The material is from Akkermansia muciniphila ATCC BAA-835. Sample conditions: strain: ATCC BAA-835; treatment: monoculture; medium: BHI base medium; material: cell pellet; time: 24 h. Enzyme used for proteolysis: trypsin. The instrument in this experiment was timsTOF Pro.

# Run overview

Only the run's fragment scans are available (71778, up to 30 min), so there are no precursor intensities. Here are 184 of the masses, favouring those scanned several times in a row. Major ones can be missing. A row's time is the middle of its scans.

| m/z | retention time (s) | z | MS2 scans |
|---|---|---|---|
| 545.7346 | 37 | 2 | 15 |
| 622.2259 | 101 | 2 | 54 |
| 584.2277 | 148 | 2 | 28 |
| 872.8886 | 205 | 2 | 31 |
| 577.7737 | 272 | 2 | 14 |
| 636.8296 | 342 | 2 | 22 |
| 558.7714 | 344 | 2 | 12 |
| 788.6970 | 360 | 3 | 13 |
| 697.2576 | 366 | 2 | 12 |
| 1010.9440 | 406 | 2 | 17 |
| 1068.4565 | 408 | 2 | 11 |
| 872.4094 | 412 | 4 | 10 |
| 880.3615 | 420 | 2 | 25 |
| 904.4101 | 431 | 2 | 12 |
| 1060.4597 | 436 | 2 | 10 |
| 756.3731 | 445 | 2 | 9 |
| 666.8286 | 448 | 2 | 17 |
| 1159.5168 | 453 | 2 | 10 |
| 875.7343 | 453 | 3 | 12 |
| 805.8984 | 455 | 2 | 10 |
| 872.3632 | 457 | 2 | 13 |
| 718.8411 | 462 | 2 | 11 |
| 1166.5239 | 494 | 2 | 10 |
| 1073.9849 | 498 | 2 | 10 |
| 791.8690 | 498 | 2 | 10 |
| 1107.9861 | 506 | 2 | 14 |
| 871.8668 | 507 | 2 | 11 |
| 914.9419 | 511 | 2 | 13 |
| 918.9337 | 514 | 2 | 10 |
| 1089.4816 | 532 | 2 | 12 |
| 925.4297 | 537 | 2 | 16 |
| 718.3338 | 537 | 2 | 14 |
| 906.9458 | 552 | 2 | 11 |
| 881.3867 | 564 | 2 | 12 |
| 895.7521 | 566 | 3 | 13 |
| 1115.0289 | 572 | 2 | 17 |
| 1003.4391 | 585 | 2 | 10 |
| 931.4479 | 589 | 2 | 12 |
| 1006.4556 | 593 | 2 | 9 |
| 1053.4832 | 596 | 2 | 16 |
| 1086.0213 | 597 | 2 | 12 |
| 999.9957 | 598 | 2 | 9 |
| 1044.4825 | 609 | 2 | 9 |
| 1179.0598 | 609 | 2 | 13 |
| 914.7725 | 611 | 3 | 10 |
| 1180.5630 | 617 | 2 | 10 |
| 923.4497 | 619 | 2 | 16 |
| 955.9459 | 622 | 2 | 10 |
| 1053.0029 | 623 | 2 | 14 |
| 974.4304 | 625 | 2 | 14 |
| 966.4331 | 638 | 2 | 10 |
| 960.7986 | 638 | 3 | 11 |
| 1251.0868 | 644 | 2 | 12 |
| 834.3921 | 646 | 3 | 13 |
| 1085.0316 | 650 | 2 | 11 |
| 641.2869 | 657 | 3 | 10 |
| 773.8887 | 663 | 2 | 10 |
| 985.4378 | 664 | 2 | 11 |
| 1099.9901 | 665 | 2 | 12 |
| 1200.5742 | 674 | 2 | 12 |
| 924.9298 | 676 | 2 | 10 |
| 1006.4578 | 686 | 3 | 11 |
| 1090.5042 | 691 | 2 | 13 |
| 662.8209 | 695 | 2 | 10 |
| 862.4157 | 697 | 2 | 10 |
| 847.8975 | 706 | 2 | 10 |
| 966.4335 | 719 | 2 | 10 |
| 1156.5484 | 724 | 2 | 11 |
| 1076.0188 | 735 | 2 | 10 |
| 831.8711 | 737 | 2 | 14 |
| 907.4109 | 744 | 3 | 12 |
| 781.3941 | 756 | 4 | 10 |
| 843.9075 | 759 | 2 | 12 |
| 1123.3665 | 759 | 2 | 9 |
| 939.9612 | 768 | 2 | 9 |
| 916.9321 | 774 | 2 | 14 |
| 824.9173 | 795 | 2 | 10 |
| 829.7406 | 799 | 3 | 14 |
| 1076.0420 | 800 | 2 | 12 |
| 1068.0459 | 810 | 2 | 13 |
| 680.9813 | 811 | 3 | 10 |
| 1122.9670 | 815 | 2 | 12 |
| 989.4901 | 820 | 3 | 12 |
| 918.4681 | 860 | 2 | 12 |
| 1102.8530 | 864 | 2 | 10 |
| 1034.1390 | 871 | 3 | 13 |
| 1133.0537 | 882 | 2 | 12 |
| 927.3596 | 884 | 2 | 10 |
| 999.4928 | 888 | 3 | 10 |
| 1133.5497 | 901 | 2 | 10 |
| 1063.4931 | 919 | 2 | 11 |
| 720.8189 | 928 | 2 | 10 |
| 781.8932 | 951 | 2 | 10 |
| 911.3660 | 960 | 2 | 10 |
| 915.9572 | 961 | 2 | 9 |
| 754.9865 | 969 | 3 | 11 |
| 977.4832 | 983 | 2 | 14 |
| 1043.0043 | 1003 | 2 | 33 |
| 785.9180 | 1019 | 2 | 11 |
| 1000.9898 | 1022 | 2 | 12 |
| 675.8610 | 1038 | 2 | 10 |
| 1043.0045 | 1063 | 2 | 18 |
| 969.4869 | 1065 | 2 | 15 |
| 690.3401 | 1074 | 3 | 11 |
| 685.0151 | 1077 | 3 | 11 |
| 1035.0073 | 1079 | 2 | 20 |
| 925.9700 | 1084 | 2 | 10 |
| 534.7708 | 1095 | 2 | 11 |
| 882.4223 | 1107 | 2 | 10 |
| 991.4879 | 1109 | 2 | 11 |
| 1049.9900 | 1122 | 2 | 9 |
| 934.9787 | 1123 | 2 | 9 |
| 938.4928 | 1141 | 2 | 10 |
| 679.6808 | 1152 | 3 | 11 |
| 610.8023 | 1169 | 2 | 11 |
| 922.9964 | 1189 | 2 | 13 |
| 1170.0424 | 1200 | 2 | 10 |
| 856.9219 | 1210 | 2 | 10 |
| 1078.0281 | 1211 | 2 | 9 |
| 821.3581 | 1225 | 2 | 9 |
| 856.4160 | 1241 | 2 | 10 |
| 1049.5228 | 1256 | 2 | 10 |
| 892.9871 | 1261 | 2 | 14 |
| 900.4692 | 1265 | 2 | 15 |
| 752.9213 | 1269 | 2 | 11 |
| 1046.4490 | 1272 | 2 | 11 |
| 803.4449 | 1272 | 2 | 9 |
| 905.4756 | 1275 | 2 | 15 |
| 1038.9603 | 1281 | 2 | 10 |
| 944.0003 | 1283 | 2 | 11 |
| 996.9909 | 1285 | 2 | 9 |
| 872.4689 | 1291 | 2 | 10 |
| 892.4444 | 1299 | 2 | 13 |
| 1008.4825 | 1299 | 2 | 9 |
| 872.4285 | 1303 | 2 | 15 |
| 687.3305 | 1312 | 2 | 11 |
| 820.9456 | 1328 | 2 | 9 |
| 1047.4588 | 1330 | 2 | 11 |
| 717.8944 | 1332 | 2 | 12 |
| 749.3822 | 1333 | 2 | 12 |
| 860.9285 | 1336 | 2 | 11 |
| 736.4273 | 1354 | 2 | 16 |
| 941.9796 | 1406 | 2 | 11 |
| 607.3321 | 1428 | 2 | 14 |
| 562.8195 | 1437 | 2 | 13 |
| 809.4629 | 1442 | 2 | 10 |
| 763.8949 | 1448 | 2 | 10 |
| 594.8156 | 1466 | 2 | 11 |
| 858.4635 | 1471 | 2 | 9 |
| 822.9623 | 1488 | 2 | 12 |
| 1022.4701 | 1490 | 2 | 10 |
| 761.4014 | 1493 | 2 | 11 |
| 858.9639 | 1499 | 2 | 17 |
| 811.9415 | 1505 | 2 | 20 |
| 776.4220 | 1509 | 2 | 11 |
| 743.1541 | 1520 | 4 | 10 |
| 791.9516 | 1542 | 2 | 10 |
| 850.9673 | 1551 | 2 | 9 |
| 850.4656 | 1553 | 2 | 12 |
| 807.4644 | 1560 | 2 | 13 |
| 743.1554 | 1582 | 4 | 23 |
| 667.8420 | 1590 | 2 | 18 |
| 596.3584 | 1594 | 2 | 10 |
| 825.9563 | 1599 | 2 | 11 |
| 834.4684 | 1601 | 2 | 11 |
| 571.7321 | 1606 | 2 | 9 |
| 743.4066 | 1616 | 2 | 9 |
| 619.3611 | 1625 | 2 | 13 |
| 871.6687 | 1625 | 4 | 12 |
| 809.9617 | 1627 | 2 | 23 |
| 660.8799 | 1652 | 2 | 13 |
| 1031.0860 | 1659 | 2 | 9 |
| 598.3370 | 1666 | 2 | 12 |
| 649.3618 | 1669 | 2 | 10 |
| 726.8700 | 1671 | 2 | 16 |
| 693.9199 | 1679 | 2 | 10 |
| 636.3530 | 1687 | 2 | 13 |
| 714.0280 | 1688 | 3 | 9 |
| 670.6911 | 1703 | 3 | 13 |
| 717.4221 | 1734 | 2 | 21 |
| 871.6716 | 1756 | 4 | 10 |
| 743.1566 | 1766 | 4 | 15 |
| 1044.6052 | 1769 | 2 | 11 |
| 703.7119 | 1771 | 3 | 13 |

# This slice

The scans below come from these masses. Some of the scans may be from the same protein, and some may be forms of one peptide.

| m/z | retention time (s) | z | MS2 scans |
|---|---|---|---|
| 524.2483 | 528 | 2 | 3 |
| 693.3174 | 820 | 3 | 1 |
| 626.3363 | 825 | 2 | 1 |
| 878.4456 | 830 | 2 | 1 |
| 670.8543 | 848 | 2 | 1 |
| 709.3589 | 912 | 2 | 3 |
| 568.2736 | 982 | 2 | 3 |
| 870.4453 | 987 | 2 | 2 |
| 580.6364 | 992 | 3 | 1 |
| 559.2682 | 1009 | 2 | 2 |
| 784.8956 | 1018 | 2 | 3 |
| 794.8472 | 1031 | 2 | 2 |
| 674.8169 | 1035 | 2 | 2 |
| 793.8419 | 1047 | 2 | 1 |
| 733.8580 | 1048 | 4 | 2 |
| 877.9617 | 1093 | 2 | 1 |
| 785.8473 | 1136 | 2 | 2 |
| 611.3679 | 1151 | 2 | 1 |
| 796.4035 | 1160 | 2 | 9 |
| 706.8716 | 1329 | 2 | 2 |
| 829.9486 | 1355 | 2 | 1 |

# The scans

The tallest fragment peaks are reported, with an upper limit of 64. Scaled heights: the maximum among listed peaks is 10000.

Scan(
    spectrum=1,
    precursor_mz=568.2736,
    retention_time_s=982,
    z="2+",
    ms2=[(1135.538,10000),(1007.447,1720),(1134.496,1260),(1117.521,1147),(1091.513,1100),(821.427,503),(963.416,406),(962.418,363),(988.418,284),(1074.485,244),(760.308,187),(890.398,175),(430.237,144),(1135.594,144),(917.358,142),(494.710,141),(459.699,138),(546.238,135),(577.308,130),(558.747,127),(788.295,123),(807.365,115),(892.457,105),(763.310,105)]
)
Peaks accounted for:
| m/z | ion |
|---|---|
| 430.237 | y4 |
| 577.308 | y5 |
| 821.427 | y7 |
| 890.398 | b8 |
| 892.457 | y8 |
| 1135.538 | precursor |
Candidates:
1. QDAPFFPSAR (90%)
Protein: Aspartate carbamoyltransferase catalytic subunit (pyrB, B2ULR3)

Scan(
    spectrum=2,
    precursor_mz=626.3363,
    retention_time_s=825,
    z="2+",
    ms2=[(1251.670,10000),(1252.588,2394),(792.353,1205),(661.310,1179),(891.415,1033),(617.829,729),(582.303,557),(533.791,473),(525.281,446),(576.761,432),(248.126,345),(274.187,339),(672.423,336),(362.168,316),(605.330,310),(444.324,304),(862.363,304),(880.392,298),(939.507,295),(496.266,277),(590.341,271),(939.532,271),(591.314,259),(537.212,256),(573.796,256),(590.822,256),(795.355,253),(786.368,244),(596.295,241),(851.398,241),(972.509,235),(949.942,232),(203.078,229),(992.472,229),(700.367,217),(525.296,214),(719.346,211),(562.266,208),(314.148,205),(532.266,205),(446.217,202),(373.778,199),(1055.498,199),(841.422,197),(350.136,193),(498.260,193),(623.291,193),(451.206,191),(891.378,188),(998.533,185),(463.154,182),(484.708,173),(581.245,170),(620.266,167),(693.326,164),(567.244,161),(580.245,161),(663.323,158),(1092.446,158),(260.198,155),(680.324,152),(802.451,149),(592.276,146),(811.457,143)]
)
Peaks accounted for:
| m/z | ion |
|---|---|
| 260.198 | y2 |
| 314.148 | b3 |
| 444.324 | y4 |
| 451.206 | b4 |
| 525.281 | y9-NH3 2+ |
| 533.791 | y9 2+ |
| 580.245 | b5 |
| 582.303 | y10-NH3 2+ |
| 590.822 | y10 2+ |
| 617.829 | precursor-NH3 2+ |
| 672.423 | y6 |
| 693.326 | b6 |
| 862.363 | b8-NH3 |
| 992.472 | b9 |
| 1251.670 | precursor |
Candidates:
1. ANQHEIDAILK (90%)
Protein: YD repeat protein (Amuc_0036, B2UL94)

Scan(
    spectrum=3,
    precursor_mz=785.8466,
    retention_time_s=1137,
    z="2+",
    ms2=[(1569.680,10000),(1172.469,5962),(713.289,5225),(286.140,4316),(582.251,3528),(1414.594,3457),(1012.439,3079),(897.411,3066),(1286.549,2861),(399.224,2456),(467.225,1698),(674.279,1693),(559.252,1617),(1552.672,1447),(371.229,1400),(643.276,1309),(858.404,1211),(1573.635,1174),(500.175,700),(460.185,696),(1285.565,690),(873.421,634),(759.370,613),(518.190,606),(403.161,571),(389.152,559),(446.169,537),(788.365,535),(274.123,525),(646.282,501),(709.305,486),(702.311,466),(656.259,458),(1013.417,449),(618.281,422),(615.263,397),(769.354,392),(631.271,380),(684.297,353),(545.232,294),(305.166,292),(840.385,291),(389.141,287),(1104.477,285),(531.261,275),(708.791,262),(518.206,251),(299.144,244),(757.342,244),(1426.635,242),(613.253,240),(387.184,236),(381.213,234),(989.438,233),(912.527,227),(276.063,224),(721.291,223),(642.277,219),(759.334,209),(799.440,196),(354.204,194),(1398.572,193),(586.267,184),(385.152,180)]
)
Peaks accounted for:
| m/z | ion |
|---|---|
| 274.123 | internal-IC(+57.02) |
| 276.063 | internal-C(+57.02)D |
| 286.140 | b3 |
| 371.229 | a4 |
| 381.213 | b4-H2O |
| 385.152 | internal-EIC(+57.02)-H2O |
| 399.224 | b4 |
| 403.161 | internal-EIC(+57.02) |
| 460.185 | internal-C(+57.02)DLA |
| 467.225 | y3 |
| 518.190 | internal-EIC(+57.02)D |
| 531.261 | a5 |
| 559.252 | b5 |
| 582.251 | y4 |
| 643.276 | y10 2+ |
| 646.282 | a6 |
| 656.259 | b6-H2O |
| 674.279 | b6 |
| 713.289 | y5 |
| 757.342 | y12 2+ |
| 769.354 | b7-H2O |
| 840.385 | b8-H2O |
| 858.404 | b8 |
| 897.411 | y7 |
| 989.438 | b9 |
| 1012.439 | y8 |
| 1104.477 | b10 |
| 1172.469 | y9 |
| 1285.565 | y10 |
| 1414.594 | y11 |
Candidates:
1. GVEIC(+57.02)DLAMDYER (99%)
Protein: Aspartate carbamoyltransferase catalytic subunit (pyrB, B2ULR3)

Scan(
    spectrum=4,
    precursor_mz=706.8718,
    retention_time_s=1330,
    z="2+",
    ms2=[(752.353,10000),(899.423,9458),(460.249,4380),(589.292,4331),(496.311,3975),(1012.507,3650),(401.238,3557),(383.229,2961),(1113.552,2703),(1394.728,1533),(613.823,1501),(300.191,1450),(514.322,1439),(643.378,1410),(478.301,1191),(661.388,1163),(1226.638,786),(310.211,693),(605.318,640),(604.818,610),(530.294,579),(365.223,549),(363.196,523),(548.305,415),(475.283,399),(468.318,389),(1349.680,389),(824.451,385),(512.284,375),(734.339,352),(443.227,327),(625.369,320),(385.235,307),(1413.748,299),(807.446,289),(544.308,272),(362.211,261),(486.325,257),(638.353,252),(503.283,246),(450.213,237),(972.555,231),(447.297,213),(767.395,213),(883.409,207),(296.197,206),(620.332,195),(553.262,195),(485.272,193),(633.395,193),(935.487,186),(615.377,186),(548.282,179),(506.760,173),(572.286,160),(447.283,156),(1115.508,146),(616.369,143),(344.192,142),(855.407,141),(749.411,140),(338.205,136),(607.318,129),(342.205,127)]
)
Peaks accounted for:
| m/z | ion |
|---|---|
| 300.191 | b3 |
| 363.196 | y3 |
| 383.229 | b4-H2O |
| 401.238 | b4 |
| 443.227 | y4-NH3 |
| 450.213 | y7 2+ |
| 460.249 | y4 |
| 486.325 | a5 |
| 496.311 | b5-H2O |
| 506.760 | y8 2+ |
| 514.322 | b5 |
| 553.262 | internal-LFYE |
| 589.292 | y5 |
| 604.818 | y10-H2O 2+ |
| 605.318 | y10-H2O 2+ iso1 |
| 613.823 | y10 2+ |
| 633.395 | a6 |
| 643.378 | b6-H2O |
| 661.388 | b6 |
| 734.339 | y6-H2O |
| 752.353 | y6 |
| 824.451 | b7 |
| 899.423 | y7 |
| 935.487 | b8-H2O |
| 1012.507 | y8 |
| 1113.552 | y9 |
| 1226.638 | y10 |
Candidates:
1. SVLTLFYEPSTR (99%)
Protein: Aspartate carbamoyltransferase catalytic subunit (pyrB, B2ULR3)

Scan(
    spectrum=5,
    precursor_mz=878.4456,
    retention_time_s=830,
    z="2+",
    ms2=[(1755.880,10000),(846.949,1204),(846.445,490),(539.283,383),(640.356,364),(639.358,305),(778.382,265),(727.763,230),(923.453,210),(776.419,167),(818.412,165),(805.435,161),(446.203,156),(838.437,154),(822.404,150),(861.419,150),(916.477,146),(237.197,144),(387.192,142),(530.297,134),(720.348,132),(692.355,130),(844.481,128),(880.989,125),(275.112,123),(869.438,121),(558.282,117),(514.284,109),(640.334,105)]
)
Peaks accounted for:
| m/z | ion |
|---|---|
| 387.192 | b4 |
| 539.283 | b6-H2O |
| 639.358 | y6 |
| 720.348 | b7 |
| 776.419 | y7 |
| 778.382 | y14 2+ |
| 846.445 | precursor-CH4SO 2+ |
| 869.438 | precursor-H2O 2+ |
| 916.477 | b9-CH4SO |
| 923.453 | y8 |
| 1755.880 | precursor |
Candidates:
1. ISGEGLYIM(+15.99)HPGPVNR (90%)
Protein: Aspartate carbamoyltransferase catalytic subunit (pyrB, B2ULR3)

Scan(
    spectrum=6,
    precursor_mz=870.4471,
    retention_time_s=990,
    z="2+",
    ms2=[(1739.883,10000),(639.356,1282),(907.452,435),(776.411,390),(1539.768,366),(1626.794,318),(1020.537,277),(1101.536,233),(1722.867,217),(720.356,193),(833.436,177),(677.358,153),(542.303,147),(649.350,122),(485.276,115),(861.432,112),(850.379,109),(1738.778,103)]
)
Relative to scan 5, the neutral mass is about 16.00 Da lighter. Shared peaks include that scan's b7, y6 and y7. Moved by the same mass: scan 5's y8 to 907.452.
Peaks accounted for:
| m/z | ion |
|---|---|
| 485.276 | y4 |
| 542.303 | y5 |
| 639.356 | y6 |
| 677.358 | y12 2+ |
| 720.356 | b7 |
| 776.411 | y7 |
| 833.436 | b8 |
| 861.432 | precursor-H2O 2+ |
| 907.452 | y8 |
| 1020.537 | y9 |
| 1101.536 | b10 |
| 1539.768 | y14 |
| 1626.794 | y15 |
| 1739.883 | precursor |
Candidates:
1. ISGEGLYIMHPGPVNR (99%)
Protein: Aspartate carbamoyltransferase catalytic subunit (pyrB, B2ULR3)

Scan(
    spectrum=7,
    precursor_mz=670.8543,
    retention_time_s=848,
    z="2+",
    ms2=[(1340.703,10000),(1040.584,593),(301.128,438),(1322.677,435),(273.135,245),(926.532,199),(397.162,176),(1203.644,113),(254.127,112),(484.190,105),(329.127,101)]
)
Peaks accounted for:
| m/z | ion |
|---|---|
| 273.135 | a2 |
| 301.128 | b2 |
| 397.162 | b3-H2O |
| 484.190 | b4-H2O |
| 926.532 | y9 |
| 1040.584 | y10 |
| 1203.644 | y11 |
| 1340.703 | precursor |
Candidates:
1. HYNSGLPNVIAR (90%)
Protein: Aspartate carbamoyltransferase catalytic subunit (pyrB, B2ULR3)

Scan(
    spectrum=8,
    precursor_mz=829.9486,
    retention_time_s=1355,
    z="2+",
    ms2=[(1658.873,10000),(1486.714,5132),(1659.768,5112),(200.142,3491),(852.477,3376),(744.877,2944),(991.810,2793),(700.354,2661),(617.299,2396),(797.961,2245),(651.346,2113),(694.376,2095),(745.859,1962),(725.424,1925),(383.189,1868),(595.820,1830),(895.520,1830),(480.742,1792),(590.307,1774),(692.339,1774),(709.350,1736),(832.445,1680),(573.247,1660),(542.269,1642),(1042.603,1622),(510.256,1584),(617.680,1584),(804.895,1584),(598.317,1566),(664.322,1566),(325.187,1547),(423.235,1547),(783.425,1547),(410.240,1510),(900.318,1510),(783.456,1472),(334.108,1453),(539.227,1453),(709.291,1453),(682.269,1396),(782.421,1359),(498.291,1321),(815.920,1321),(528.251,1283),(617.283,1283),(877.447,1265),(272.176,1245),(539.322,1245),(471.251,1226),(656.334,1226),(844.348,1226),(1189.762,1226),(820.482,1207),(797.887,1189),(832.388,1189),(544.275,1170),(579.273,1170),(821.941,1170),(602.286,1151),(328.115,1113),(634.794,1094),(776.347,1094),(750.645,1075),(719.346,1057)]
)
Peaks accounted for:
| m/z | ion |
|---|---|
| 272.176 | y2 |
| 383.189 | b4-CH4SO |
| 528.251 | b5-H2O |
| 617.299 | b6 |
| 725.424 | y7 |
| 877.447 | b8 |
| 895.520 | y9 |
| 1042.603 | y10 |
Candidates:
1. LGM(+15.99)EVAFLGPGSLVPR (90%)
Protein: Aspartate carbamoyltransferase catalytic subunit (pyrB, B2ULR3)

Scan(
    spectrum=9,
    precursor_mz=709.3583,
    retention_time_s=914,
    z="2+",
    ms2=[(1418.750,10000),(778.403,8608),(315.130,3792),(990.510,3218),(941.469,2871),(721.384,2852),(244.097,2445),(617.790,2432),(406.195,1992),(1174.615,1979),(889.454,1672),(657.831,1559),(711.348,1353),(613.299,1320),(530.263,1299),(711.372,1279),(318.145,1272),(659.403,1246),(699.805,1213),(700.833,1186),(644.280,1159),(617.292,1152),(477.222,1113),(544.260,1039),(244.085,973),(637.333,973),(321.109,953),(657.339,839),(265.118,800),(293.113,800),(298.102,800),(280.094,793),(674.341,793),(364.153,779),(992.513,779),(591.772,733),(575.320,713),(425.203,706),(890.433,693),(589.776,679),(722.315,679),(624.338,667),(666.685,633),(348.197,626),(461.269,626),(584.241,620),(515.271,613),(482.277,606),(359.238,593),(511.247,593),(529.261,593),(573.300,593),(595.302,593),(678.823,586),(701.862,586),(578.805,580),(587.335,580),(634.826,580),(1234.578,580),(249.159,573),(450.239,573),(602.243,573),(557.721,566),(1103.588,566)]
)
Peaks accounted for:
| m/z | ion |
|---|---|
| 318.145 | internal-YGP |
| 348.197 | b3 |
| 406.195 | internal-LYE |
| 461.269 | y5 |
| 617.292 | y11 2+ |
| 624.338 | y6 |
| 700.833 | precursor-NH3 2+ |
| 721.384 | y7 |
| 778.403 | y8 |
| 941.469 | y9 |
Candidates:
1. ALYEYGPYGSAVK (90%)
Protein: YD repeat protein (Amuc_0036, B2UL94)

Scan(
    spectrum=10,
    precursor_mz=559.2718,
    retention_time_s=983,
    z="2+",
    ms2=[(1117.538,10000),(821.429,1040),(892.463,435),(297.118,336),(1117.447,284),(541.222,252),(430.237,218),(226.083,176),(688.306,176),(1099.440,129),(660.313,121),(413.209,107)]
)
Peaks accounted for:
| m/z | ion |
|---|---|
| 226.083 | b2 |
| 297.118 | b3 |
| 413.209 | y4-NH3 |
| 430.237 | y4 |
| 660.313 | a6 |
| 688.306 | b6 |
| 821.429 | y7 |
| 892.463 | y8 |
| 1117.538 | precursor |
Candidates:
1. QD(-18.01)APFFPSAR (40%)
2. other (60%)
Protein: Aspartate carbamoyltransferase catalytic subunit (pyrB, B2ULR3), if the peptide is right

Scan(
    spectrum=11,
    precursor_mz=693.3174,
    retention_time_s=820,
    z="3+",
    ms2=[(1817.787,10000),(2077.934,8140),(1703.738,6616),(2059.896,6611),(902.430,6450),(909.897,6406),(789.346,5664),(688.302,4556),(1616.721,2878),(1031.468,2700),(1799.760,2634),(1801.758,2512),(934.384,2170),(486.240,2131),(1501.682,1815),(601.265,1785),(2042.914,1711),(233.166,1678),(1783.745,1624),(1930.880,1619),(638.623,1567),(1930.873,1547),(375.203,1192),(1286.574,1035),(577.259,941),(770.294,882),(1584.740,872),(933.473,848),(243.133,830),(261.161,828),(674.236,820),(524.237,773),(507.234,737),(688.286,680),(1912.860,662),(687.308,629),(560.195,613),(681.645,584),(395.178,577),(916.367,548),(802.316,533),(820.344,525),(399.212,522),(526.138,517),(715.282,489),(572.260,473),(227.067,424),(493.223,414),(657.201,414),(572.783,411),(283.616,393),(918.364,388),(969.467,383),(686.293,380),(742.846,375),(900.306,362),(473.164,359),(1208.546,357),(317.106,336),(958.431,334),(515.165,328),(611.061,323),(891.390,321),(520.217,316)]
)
Peaks accounted for:
| m/z | ion |
|---|---|
| 233.166 | a2 |
| 243.133 | internal-IE |
| 261.161 | b2 |
| 317.106 | internal-NSD |
| 375.203 | b3 |
| 395.178 | y7 2+ |
| 399.212 | y3 |
| 473.164 | internal-DENN |
| 486.240 | y4 |
| 507.234 | y9-H2O 2+ |
| 572.783 | y10 2+ |
| 577.259 | b5 |
| 601.265 | y5 |
| 687.308 | precursor-H2O 3+ |
| 688.286 | b6-H2O |
| 688.302 | y6 |
| 789.346 | y7 |
| 820.344 | b7 |
| 902.430 | y8 |
| 916.367 | b8-H2O |
| 934.384 | b8 |
| 1031.468 | y9 |
| 1501.682 | y13 |
| 1616.721 | y14 |
| 1703.738 | y15 |
| 1799.760 | y16-H2O |
| 1817.787 | y16 |
| 1912.860 | y17-H2O |
| 1930.873 | y17 |
| 2077.934 | precursor |
Candidates:
1. FLNSDENNIEITSDSSHR (99%)
Protein: YD repeat protein (Amuc_0036, B2UL94)

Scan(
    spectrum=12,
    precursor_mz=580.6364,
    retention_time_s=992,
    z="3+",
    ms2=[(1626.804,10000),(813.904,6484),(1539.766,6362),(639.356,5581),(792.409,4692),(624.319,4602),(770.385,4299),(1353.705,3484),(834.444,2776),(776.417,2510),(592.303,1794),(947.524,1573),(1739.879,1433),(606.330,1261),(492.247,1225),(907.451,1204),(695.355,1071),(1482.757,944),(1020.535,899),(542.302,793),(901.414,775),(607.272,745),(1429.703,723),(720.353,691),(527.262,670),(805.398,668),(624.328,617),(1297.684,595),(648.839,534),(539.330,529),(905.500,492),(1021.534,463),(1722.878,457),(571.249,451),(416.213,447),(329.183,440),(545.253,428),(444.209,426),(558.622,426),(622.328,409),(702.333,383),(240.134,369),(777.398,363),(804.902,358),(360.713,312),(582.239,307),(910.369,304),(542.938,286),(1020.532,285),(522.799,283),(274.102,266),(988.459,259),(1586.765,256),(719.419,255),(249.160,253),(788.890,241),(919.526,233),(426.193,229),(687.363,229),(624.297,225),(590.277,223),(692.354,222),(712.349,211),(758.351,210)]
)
Same neutral mass as scan 6, at another charge and at about the same time. The peaks in common include that scan's b7, y5, y6, y7, y8, y9, y14 and y15.
Peaks accounted for:
| m/z | ion |
|---|---|
| 240.134 | b3-H2O |
| 274.102 | internal-SGE |
| 416.213 | a5 |
| 426.193 | b5-H2O |
| 444.209 | b5 |
| 542.302 | y5 |
| 542.938 | y15 3+ |
| 545.253 | internal-YIMH |
| 592.303 | y10 2+ |
| 622.328 | y6-NH3 |
| 639.356 | y6 |
| 648.839 | y11 2+ |
| 692.354 | a7 |
| 720.353 | b7 |
| 770.385 | y14 2+ |
| 776.417 | y7 |
| 804.902 | y15-H2O 2+ |
| 805.398 | y15-NH3 2+ |
| 813.904 | y15 2+ |
| 907.451 | y8 |
| 1020.535 | y9 |
| 1021.534 | y9 iso1 |
| 1353.705 | y12 |
| 1482.757 | y13 |
| 1539.766 | y14 |
| 1626.804 | y15 |
| 1739.879 | precursor |
Candidates:
1. ISGEGLYIMHPGPVNR (99%)
Protein: Aspartate carbamoyltransferase catalytic subunit (pyrB, B2ULR3)
Probably mixed in: HLNQLLDLPAPGGTHR/3 at m/z 580.31, with y5 527.262, b5 606.330, y6 624.319, y7 695.355, b6 719.419, y8 792.409, b7 834.444, b8 947.524

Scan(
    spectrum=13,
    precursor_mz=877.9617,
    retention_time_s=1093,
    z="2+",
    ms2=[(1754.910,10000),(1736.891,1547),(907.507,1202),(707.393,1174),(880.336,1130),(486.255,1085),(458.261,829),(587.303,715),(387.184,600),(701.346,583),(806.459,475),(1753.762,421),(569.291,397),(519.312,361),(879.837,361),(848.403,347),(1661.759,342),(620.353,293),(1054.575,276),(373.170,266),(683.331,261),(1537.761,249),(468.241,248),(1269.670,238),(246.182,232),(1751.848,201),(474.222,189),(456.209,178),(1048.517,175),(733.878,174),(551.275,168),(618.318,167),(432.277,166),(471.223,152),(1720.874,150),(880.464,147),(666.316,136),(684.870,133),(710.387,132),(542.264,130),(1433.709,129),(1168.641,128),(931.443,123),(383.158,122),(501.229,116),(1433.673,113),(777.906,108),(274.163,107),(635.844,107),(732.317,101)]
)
Peaks accounted for:
| m/z | ion |
|---|---|
| 246.182 | y2 |
| 373.170 | internal-SADV |
| 387.184 | b4 |
| 432.277 | y4 |
| 458.261 | a5 |
| 468.241 | b5-H2O |
| 486.255 | b5 |
| 519.312 | y5 |
| 569.291 | b6-H2O |
| 587.303 | b6 |
| 620.353 | y6 |
| 683.331 | b7-H2O |
| 684.870 | y13 2+ |
| 701.346 | b7 |
| 707.393 | y7 |
| 733.878 | y14-NH3 2+ |
| 777.906 | y15 2+ |
| 806.459 | y8 |
| 848.403 | b8 |
| 907.507 | y9 |
| 931.443 | b9-H2O |
| 1048.517 | b10 |
| 1054.575 | y10 |
| 1269.670 | y12 |
| 1537.761 | y15-NH3 |
| 1754.910 | precursor |
Candidates:
1. LSADVTNFTVSTSSVVK (99%)
Protein: Aspartate carbamoyltransferase catalytic subunit (pyrB, B2ULR3)

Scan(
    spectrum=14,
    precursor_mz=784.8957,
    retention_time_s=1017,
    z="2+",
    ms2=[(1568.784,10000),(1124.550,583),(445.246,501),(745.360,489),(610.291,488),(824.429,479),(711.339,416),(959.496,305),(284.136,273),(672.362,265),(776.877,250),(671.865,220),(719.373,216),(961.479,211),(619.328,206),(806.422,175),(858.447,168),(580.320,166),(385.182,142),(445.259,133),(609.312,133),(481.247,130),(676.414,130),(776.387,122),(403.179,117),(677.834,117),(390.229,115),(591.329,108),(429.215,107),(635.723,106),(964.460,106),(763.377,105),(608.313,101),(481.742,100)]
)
Peaks accounted for:
| m/z | ion |
|---|---|
| 284.136 | y2 |
| 385.182 | y3 |
| 445.246 | b4 |
| 481.247 | y8 2+ |
| 608.313 | b5 |
| 610.291 | y5 |
| 619.328 | y10 2+ |
| 711.339 | y6 |
| 719.373 | y12 2+ |
| 745.360 | b6 |
| 776.387 | precursor-NH3 2+ |
| 806.422 | y7-H2O |
| 824.429 | y7 |
| 858.447 | b7 |
| 959.496 | b8 |
| 961.479 | y8 |
| 1124.550 | y9 |
| 1568.784 | precursor |
Candidates:
1. MSILYHLTPQTQH (99%)
Protein: Aspartate carbamoyltransferase catalytic subunit (pyrB, B2ULR3)

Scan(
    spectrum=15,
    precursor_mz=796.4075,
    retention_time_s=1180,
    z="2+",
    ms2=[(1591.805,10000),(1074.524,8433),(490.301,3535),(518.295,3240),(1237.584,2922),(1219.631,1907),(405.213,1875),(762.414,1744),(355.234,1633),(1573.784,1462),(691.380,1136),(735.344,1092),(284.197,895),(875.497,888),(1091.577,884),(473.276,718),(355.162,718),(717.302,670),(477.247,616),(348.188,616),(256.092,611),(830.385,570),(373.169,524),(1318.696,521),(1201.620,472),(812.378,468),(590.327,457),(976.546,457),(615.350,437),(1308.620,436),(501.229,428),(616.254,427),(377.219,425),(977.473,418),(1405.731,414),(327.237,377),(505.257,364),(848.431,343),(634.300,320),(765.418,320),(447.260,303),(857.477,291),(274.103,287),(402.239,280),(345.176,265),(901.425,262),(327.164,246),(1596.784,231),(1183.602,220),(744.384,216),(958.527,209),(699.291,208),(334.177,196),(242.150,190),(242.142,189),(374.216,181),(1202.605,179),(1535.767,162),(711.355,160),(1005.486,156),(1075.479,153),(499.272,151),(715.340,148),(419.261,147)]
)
Peaks accounted for:
| m/z | ion |
|---|---|
| 256.092 | b3-H2O |
| 274.103 | b3 |
| 345.176 | a4 |
| 355.162 | b4-H2O |
| 373.169 | b4 |
| 477.247 | y4 |
| 501.229 | b5 |
| 590.327 | y5 |
| 616.254 | b6 |
| 691.380 | y6 |
| 699.291 | b7-H2O |
| 717.302 | b7 |
| 762.414 | y7 |
| 812.378 | b8-H2O |
| 830.385 | b8 |
| 875.497 | y8 |
| 901.425 | b9 |
| 958.527 | y9-H2O |
| 976.546 | y9 |
| 1091.577 | y10 |
| 1201.620 | y11-H2O |
| 1202.605 | y11-NH3 |
| 1219.631 | y11 |
| 1318.696 | y12 |
| 1405.731 | y13 |
Candidates:
1. GESVQDTIATLQAMK (90%)
Protein: Aspartate carbamoyltransferase catalytic subunit (pyrB, B2ULR3)
Probably mixed in: LGIAYPEITEMQAR/2 at m/z 796.41, with b3 284.197, b4 355.234, y3 374.216, y4 505.257, b5 518.295, b6 615.350, y6 735.344, y7 848.431, b8 857.477, y8 977.473, y9 1074.524, y10 1237.584, y11 1308.620

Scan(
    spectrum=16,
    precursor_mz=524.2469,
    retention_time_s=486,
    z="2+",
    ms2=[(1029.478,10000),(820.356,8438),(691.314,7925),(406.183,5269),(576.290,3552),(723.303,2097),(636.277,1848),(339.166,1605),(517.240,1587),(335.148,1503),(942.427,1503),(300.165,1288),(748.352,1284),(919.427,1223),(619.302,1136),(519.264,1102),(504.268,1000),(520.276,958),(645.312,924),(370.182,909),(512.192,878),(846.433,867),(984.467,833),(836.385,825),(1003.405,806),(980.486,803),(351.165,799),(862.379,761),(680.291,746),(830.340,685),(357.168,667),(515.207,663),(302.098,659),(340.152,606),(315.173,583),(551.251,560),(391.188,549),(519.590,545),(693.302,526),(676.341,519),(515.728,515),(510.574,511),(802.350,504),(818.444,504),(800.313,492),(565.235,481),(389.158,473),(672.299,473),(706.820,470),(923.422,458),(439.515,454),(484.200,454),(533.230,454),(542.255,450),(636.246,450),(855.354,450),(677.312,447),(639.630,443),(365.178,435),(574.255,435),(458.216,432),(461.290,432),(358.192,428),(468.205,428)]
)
Peaks accounted for:
| m/z | ion |
|---|---|
| 302.098 | internal-EN(+0.98)G |
| 335.148 | y2 |
| 339.166 | b3-H2O |
| 340.152 | b3-NH3 |
| 357.168 | b3 |
| 389.158 | y3-NH3 |
| 406.183 | y3 |
| 512.192 | b5-NH3 |
| 515.728 | precursor-NH3 2+ |
| 519.264 | y4 |
| 576.290 | y5 |
| 691.314 | y6 |
| 802.350 | y7-H2O |
| 820.356 | y7 |
| 855.354 | b8-H2O |
| 919.427 | y8 |
Candidates:
1. QVEN(+0.98)GIAC(+57.02)R (99%)
Protein: Aspartate carbamoyltransferase catalytic subunit (pyrB, B2ULR3)

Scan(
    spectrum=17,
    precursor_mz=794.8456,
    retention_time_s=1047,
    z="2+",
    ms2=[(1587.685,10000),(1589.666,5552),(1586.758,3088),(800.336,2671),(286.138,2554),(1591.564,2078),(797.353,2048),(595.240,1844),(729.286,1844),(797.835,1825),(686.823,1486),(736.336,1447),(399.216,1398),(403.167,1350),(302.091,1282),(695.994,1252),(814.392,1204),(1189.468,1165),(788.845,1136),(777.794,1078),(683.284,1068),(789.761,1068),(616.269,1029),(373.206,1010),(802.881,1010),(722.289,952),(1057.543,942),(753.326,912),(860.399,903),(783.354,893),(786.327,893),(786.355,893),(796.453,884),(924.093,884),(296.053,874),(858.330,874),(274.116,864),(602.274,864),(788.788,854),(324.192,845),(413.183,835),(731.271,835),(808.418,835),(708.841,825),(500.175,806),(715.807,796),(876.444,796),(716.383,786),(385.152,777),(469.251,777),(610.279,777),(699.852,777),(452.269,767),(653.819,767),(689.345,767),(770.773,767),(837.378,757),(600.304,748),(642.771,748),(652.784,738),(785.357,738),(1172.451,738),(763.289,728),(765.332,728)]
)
Peaks accounted for:
| m/z | ion |
|---|---|
| 286.138 | b3 |
| 399.216 | b4 |
| 642.771 | y10-NH3 2+ |
| 715.807 | y11 2+ |
| 729.286 | y5 |
| 765.332 | y12 2+ |
| 800.336 | y6 |
Candidates:
1. GVEIC(+57.02)DLAM(+15.99)DYER isolated at M+2 (70%)
2. other (30%)
Protein: Aspartate carbamoyltransferase catalytic subunit (pyrB, B2ULR3), if the peptide is right

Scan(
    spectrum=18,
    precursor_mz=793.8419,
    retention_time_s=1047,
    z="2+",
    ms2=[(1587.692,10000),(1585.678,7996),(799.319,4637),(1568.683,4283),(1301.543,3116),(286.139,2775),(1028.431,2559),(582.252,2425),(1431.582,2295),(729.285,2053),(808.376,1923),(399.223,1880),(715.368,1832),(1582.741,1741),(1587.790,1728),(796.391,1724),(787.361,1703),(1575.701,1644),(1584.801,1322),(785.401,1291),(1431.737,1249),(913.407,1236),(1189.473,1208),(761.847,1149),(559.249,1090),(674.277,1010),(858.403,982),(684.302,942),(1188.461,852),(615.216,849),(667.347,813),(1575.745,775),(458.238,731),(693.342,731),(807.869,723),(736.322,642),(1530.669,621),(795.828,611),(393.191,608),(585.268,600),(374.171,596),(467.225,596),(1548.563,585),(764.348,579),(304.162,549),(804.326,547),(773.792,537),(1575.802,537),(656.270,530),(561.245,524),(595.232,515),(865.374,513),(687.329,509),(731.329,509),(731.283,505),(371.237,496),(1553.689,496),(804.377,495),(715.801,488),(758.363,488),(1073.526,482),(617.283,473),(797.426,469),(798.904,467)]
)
Compared with scan 3, the neutral mass is about 15.99 Da heavier. The peaks in common include that scan's b3, b4, b5, b6, b8, y3 and y4. Shifted by that mass: that scan's y5 to 729.285, y7 to 913.407, y8 to 1028.431, y9 to 1188.461, y10 to 1301.543.
Peaks accounted for:
| m/z | ion |
|---|---|
| 286.139 | b3 |
| 304.162 | y2 |
| 399.223 | b4 |
| 467.225 | y3 |
| 559.249 | b5 |
| 582.252 | y4 |
| 656.270 | b6-H2O |
| 674.277 | b6 |
| 715.801 | y11 2+ |
| 729.285 | y5 |
| 736.322 | y6-CH4SO |
| 761.847 | precursor-CH4SO 2+ |
| 787.361 | b7 |
| 858.403 | b8 |
| 913.407 | y7 |
| 1028.431 | y8 |
| 1188.461 | y9 |
| 1189.473 | y9 iso1 |
| 1301.543 | y10 |
Candidates:
1. GVEIC(+57.02)DLAM(+15.99)DYER (99%)
Protein: Aspartate carbamoyltransferase catalytic subunit (pyrB, B2ULR3)

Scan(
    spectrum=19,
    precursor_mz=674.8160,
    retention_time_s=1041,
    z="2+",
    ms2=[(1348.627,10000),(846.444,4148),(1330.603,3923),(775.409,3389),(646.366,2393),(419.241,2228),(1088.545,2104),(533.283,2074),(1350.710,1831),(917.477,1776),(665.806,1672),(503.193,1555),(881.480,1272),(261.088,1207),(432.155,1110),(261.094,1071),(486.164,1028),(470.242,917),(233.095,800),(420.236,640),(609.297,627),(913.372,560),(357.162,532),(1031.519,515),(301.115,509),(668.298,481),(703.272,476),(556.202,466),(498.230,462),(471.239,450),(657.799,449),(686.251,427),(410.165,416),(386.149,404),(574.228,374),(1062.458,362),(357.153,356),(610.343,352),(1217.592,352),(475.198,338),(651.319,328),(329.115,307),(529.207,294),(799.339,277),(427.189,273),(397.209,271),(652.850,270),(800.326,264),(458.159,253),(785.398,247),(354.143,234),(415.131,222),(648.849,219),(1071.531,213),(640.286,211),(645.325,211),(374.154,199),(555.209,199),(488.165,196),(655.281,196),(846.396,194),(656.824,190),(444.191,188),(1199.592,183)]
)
Peaks accounted for:
| m/z | ion |
|---|---|
| 233.095 | a2 |
| 261.088 | b2 |
| 301.115 | internal-EGN |
| 415.131 | b4-NH3 |
| 419.241 | y3 |
| 432.155 | b4 |
| 475.198 | a5 |
| 486.164 | b5-NH3 |
| 503.193 | b5 |
| 533.283 | y4 |
| 574.228 | b6 |
| 609.297 | y11 2+ |
| 646.366 | y5 |
| 665.806 | precursor-H2O 2+ |
| 686.251 | b7-NH3 |
| 703.272 | b7 |
| 775.409 | y6 |
| 799.339 | b8-NH3 |
| 846.444 | y7 |
| 913.372 | b9-NH3 |
| 917.477 | y8 |
| 1031.519 | y9 |
| 1071.531 | y10-NH3 |
| 1088.545 | y10 |
| 1199.592 | y11-H2O |
| 1217.592 | y11 |
| 1348.627 | precursor |
Candidates:
1. MEGNAAELNPFR (95%)
Protein: YD repeat protein (Amuc_0036, B2UL94)

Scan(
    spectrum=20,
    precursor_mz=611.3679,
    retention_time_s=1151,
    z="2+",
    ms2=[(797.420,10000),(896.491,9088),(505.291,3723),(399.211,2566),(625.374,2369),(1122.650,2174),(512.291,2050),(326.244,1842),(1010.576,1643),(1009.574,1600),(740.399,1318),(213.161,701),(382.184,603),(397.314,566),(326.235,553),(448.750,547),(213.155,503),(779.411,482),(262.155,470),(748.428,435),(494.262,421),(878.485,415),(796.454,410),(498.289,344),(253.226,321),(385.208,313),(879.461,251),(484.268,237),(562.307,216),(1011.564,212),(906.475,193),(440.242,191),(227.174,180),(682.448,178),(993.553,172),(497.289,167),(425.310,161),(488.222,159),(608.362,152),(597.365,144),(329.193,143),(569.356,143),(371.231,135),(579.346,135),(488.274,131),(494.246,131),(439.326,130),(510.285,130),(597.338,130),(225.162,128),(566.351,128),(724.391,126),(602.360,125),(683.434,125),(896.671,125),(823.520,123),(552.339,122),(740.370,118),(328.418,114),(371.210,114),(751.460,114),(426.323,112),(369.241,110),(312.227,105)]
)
Peaks accounted for:
| m/z | ion |
|---|---|
| 213.161 | b2 |
| 227.174 | internal-LI |
| 262.155 | y2 |
| 326.244 | b3 |
| 382.184 | y3-NH3 |
| 385.208 | internal-IVGD |
| 397.314 | a4 |
| 399.211 | y3 |
| 425.310 | b4 |
| 440.242 | y8-NH3 2+ |
| 448.750 | y8 2+ |
| 505.291 | y9 2+ |
| 512.291 | y4 |
| 579.346 | b6-H2O |
| 597.365 | b6 |
| 602.360 | precursor-H2O 2+ |
| 625.374 | y5 |
| 740.399 | y6 |
| 779.411 | y7-H2O |
| 797.420 | y7 |
| 823.520 | b8 |
| 878.485 | y8-H2O |
| 879.461 | y8-NH3 |
| 896.491 | y8 |
| 1009.574 | y9 |
| 1010.576 | y9 iso1 |
| 1122.650 | y10 |
Candidates:
1. VLIVGDILHSR (99%)
Protein: Aspartate carbamoyltransferase catalytic subunit (pyrB, B2ULR3)

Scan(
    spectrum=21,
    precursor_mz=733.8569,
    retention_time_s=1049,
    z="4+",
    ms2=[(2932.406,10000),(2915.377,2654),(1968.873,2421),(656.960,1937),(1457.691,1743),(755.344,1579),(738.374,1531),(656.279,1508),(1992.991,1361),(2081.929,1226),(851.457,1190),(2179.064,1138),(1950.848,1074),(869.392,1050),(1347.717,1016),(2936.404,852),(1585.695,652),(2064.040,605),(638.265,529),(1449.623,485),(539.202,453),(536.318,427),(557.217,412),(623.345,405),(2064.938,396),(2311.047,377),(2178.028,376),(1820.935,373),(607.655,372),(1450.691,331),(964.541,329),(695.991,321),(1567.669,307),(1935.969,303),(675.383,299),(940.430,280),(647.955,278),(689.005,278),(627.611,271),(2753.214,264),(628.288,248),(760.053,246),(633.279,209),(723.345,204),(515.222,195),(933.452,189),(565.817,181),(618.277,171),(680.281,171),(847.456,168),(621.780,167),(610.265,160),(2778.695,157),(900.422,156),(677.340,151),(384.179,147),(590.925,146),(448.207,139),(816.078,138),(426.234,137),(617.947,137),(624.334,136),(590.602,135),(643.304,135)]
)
Peaks accounted for:
| m/z | ion |
|---|---|
| 426.234 | y7 2+ |
| 536.318 | y4 |
| 539.202 | b5-H2O |
| 557.217 | b5 |
| 590.602 | b18 3+ |
| 607.655 | y17 3+ |
| 623.345 | y5 |
| 628.288 | a6 |
| 633.279 | b19 3+ |
| 638.265 | b6-H2O |
| 656.279 | b6 |
| 656.960 | b20 3+ |
| 738.374 | y6 |
| 755.344 | b7 |
| 851.457 | y7 |
| 869.392 | b8 |
| 940.430 | b9 |
| 964.541 | y8 |
| 1347.717 | y12 |
| 1567.669 | b16-H2O |
| 1585.695 | b16 |
| 1820.935 | y17 |
| 1935.969 | y18 |
| 1950.848 | b20-H2O |
| 1968.873 | b20 |
| 1992.991 | y19 |
| 2064.040 | y20 |
| 2064.938 | b21-NH3 |
| 2081.929 | b21 |
| 2178.028 | y21 |
| 2932.406 | precursor |
Candidates:
1. HTC(+57.02)ASVVNAGDGAHAHPSQALLDSFTIR (99%)
Protein: Aspartate carbamoyltransferase catalytic subunit (pyrB, B2ULR3)

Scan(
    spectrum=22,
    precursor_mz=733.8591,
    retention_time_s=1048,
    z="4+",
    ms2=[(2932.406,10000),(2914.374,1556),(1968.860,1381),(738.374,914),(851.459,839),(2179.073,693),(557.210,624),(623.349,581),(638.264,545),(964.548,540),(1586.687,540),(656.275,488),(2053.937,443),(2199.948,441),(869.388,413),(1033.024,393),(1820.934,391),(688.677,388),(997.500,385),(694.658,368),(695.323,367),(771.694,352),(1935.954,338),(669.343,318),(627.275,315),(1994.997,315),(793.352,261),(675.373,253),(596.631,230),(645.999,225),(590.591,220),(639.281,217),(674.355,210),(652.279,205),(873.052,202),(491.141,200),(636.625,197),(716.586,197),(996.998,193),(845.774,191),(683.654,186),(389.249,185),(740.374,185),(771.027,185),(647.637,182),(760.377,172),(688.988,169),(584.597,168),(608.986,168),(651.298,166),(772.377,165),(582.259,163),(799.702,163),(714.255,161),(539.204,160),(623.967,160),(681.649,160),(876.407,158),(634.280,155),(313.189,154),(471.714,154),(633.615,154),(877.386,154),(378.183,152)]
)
The same precursor as scan 21 and at about the same time. Shared peaks include scan 21's b18 3+, b20, y5, y6, y7, y8, y17 and y18.
Peaks accounted for:
| m/z | ion |
|---|---|
| 378.183 | b7 2+ |
| 389.249 | y3 |
| 539.204 | b5-H2O |
| 557.210 | b5 |
| 590.591 | b18 3+ |
| 623.349 | y5 |
| 638.264 | b6-H2O |
| 645.999 | y18 3+ |
| 656.275 | b6 |
| 674.355 | y12 2+ |
| 688.677 | y20 3+ |
| 694.658 | b21 3+ |
| 738.374 | y6 |
| 793.352 | b16 2+ |
| 799.702 | b24 3+ |
| 851.459 | y7 |
| 869.388 | b8 |
| 964.548 | y8 |
| 996.998 | y19 2+ |
| 997.500 | y19 2+ iso1 |
| 1820.934 | y17 |
| 1935.954 | y18 |
| 1968.860 | b20 |
| 2932.406 | precursor |
Candidates:
1. HTC(+57.02)ASVVNAGDGAHAHPSQALLDSFTIR (99%)
Protein: Aspartate carbamoyltransferase catalytic subunit (pyrB, B2ULR3)

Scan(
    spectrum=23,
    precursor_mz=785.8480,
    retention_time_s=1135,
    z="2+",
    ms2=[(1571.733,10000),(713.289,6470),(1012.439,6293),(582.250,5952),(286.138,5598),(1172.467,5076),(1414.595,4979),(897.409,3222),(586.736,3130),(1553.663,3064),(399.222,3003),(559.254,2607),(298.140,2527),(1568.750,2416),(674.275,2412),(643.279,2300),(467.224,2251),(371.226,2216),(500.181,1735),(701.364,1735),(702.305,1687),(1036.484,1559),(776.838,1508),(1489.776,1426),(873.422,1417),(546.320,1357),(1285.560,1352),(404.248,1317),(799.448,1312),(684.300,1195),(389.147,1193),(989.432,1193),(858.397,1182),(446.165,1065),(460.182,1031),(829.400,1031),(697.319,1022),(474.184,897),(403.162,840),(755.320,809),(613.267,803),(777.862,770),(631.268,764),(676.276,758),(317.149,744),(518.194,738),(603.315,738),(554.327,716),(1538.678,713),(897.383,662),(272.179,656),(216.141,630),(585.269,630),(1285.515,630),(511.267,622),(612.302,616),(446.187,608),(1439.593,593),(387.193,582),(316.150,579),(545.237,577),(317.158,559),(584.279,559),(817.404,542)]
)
The same precursor as scan 3 and at about the same time. Shared peaks include that scan's y4, y5, y7, y8, y9, y10, y10 2+ and y11.
Peaks accounted for:
| m/z | ion |
|---|---|
| 286.138 | b3 |
| 371.226 | a4 |
| 389.147 | internal-IC(+57.02)D |
| 399.222 | b4 |
| 403.162 | internal-EIC(+57.02) |
| 460.182 | internal-C(+57.02)DLA |
| 467.224 | y3 |
| 518.194 | internal-EIC(+57.02)D |
| 559.254 | b5 |
| 582.250 | y4 |
| 586.736 | y9 2+ |
| 643.279 | y10 2+ |
| 674.275 | b6 |
| 713.289 | y5 |
| 776.838 | precursor-H2O 2+ |
| 858.397 | b8 |
| 897.409 | y7 |
| 989.432 | b9 |
| 1012.439 | y8 |
| 1172.467 | y9 |
| 1285.560 | y10 |
| 1414.595 | y11 |
Candidates:
1. GVEIC(+57.02)DLAMDYER (99%)
Protein: Aspartate carbamoyltransferase catalytic subunit (pyrB, B2ULR3)
Probably mixed in: DTVAFYGDPAWTAR/2 at m/z 785.37, with b3 316.150, b6 697.319, y8 873.422, y9 1036.484

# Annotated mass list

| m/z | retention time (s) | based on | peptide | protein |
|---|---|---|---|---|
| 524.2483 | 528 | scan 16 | QVEN(+0.98)GIAC(+57.02)R | pyrB |
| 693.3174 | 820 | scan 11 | FLNSDENNIEITSDSSHR | YD repeat protein (B2UL94) |
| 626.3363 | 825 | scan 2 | ANQHEIDAILK | YD repeat protein (B2UL94) |
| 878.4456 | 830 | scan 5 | ISGEGLYIM(+15.99)HPGPVNR | pyrB |
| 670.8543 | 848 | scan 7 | HYNSGLPNVIAR | pyrB |
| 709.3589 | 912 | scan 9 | ALYEYGPYGSAVK | YD repeat protein (B2UL94) |
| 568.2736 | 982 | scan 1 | QDAPFFPSAR | pyrB |
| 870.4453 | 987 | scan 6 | ISGEGLYIMHPGPVNR | pyrB |
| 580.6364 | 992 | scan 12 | ISGEGLYIMHPGPVNR | pyrB |
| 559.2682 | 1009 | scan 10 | QD(-18.01)APFFPSAR (only a guess) | pyrB, if the peptide is right |
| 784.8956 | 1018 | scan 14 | MSILYHLTPQTQH | pyrB |
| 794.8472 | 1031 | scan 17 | GVEIC(+57.02)DLAM(+15.99)DYER isolated at M+2 (uncertain) | pyrB, if the peptide is right |
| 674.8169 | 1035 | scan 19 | MEGNAAELNPFR | YD repeat protein (B2UL94) |
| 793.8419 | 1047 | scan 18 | GVEIC(+57.02)DLAM(+15.99)DYER | pyrB |
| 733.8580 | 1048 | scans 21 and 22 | HTC(+57.02)ASVVNAGDGAHAHPSQALLDSFTIR | pyrB |
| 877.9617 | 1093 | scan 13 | LSADVTNFTVSTSSVVK | pyrB |
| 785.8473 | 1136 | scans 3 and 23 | GVEIC(+57.02)DLAMDYER | pyrB |
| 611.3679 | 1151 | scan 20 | VLIVGDILHSR | pyrB |
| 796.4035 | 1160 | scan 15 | GESVQDTIATLQAMK | pyrB |
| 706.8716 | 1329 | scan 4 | SVLTLFYEPSTR | pyrB |
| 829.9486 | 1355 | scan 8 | LGM(+15.99)EVAFLGPGSLVPR | pyrB |

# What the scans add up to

- Scans 1, 3, 4, 5, 6, 7, 8, 12, 13, 14, 15, 16, 18, 20, 21, 22 and 23: 12 peptides of Aspartate carbamoyltransferase catalytic subunit (pyrB, B2ULR3). These scans cover residues 47-58, 70-101, 109-148, 159-169, 181-196, 229-238, 254-282 and 288-309 of its 309 residues. Scans 10 and 17 may belong here too.
- Scans 2, 9, 11 and 19: 4 peptides of YD repeat protein (Amuc_0036, B2UL94). These scans cover residues 1694-1718, 1854-1871 and 1937-1947 of its 1957 residues.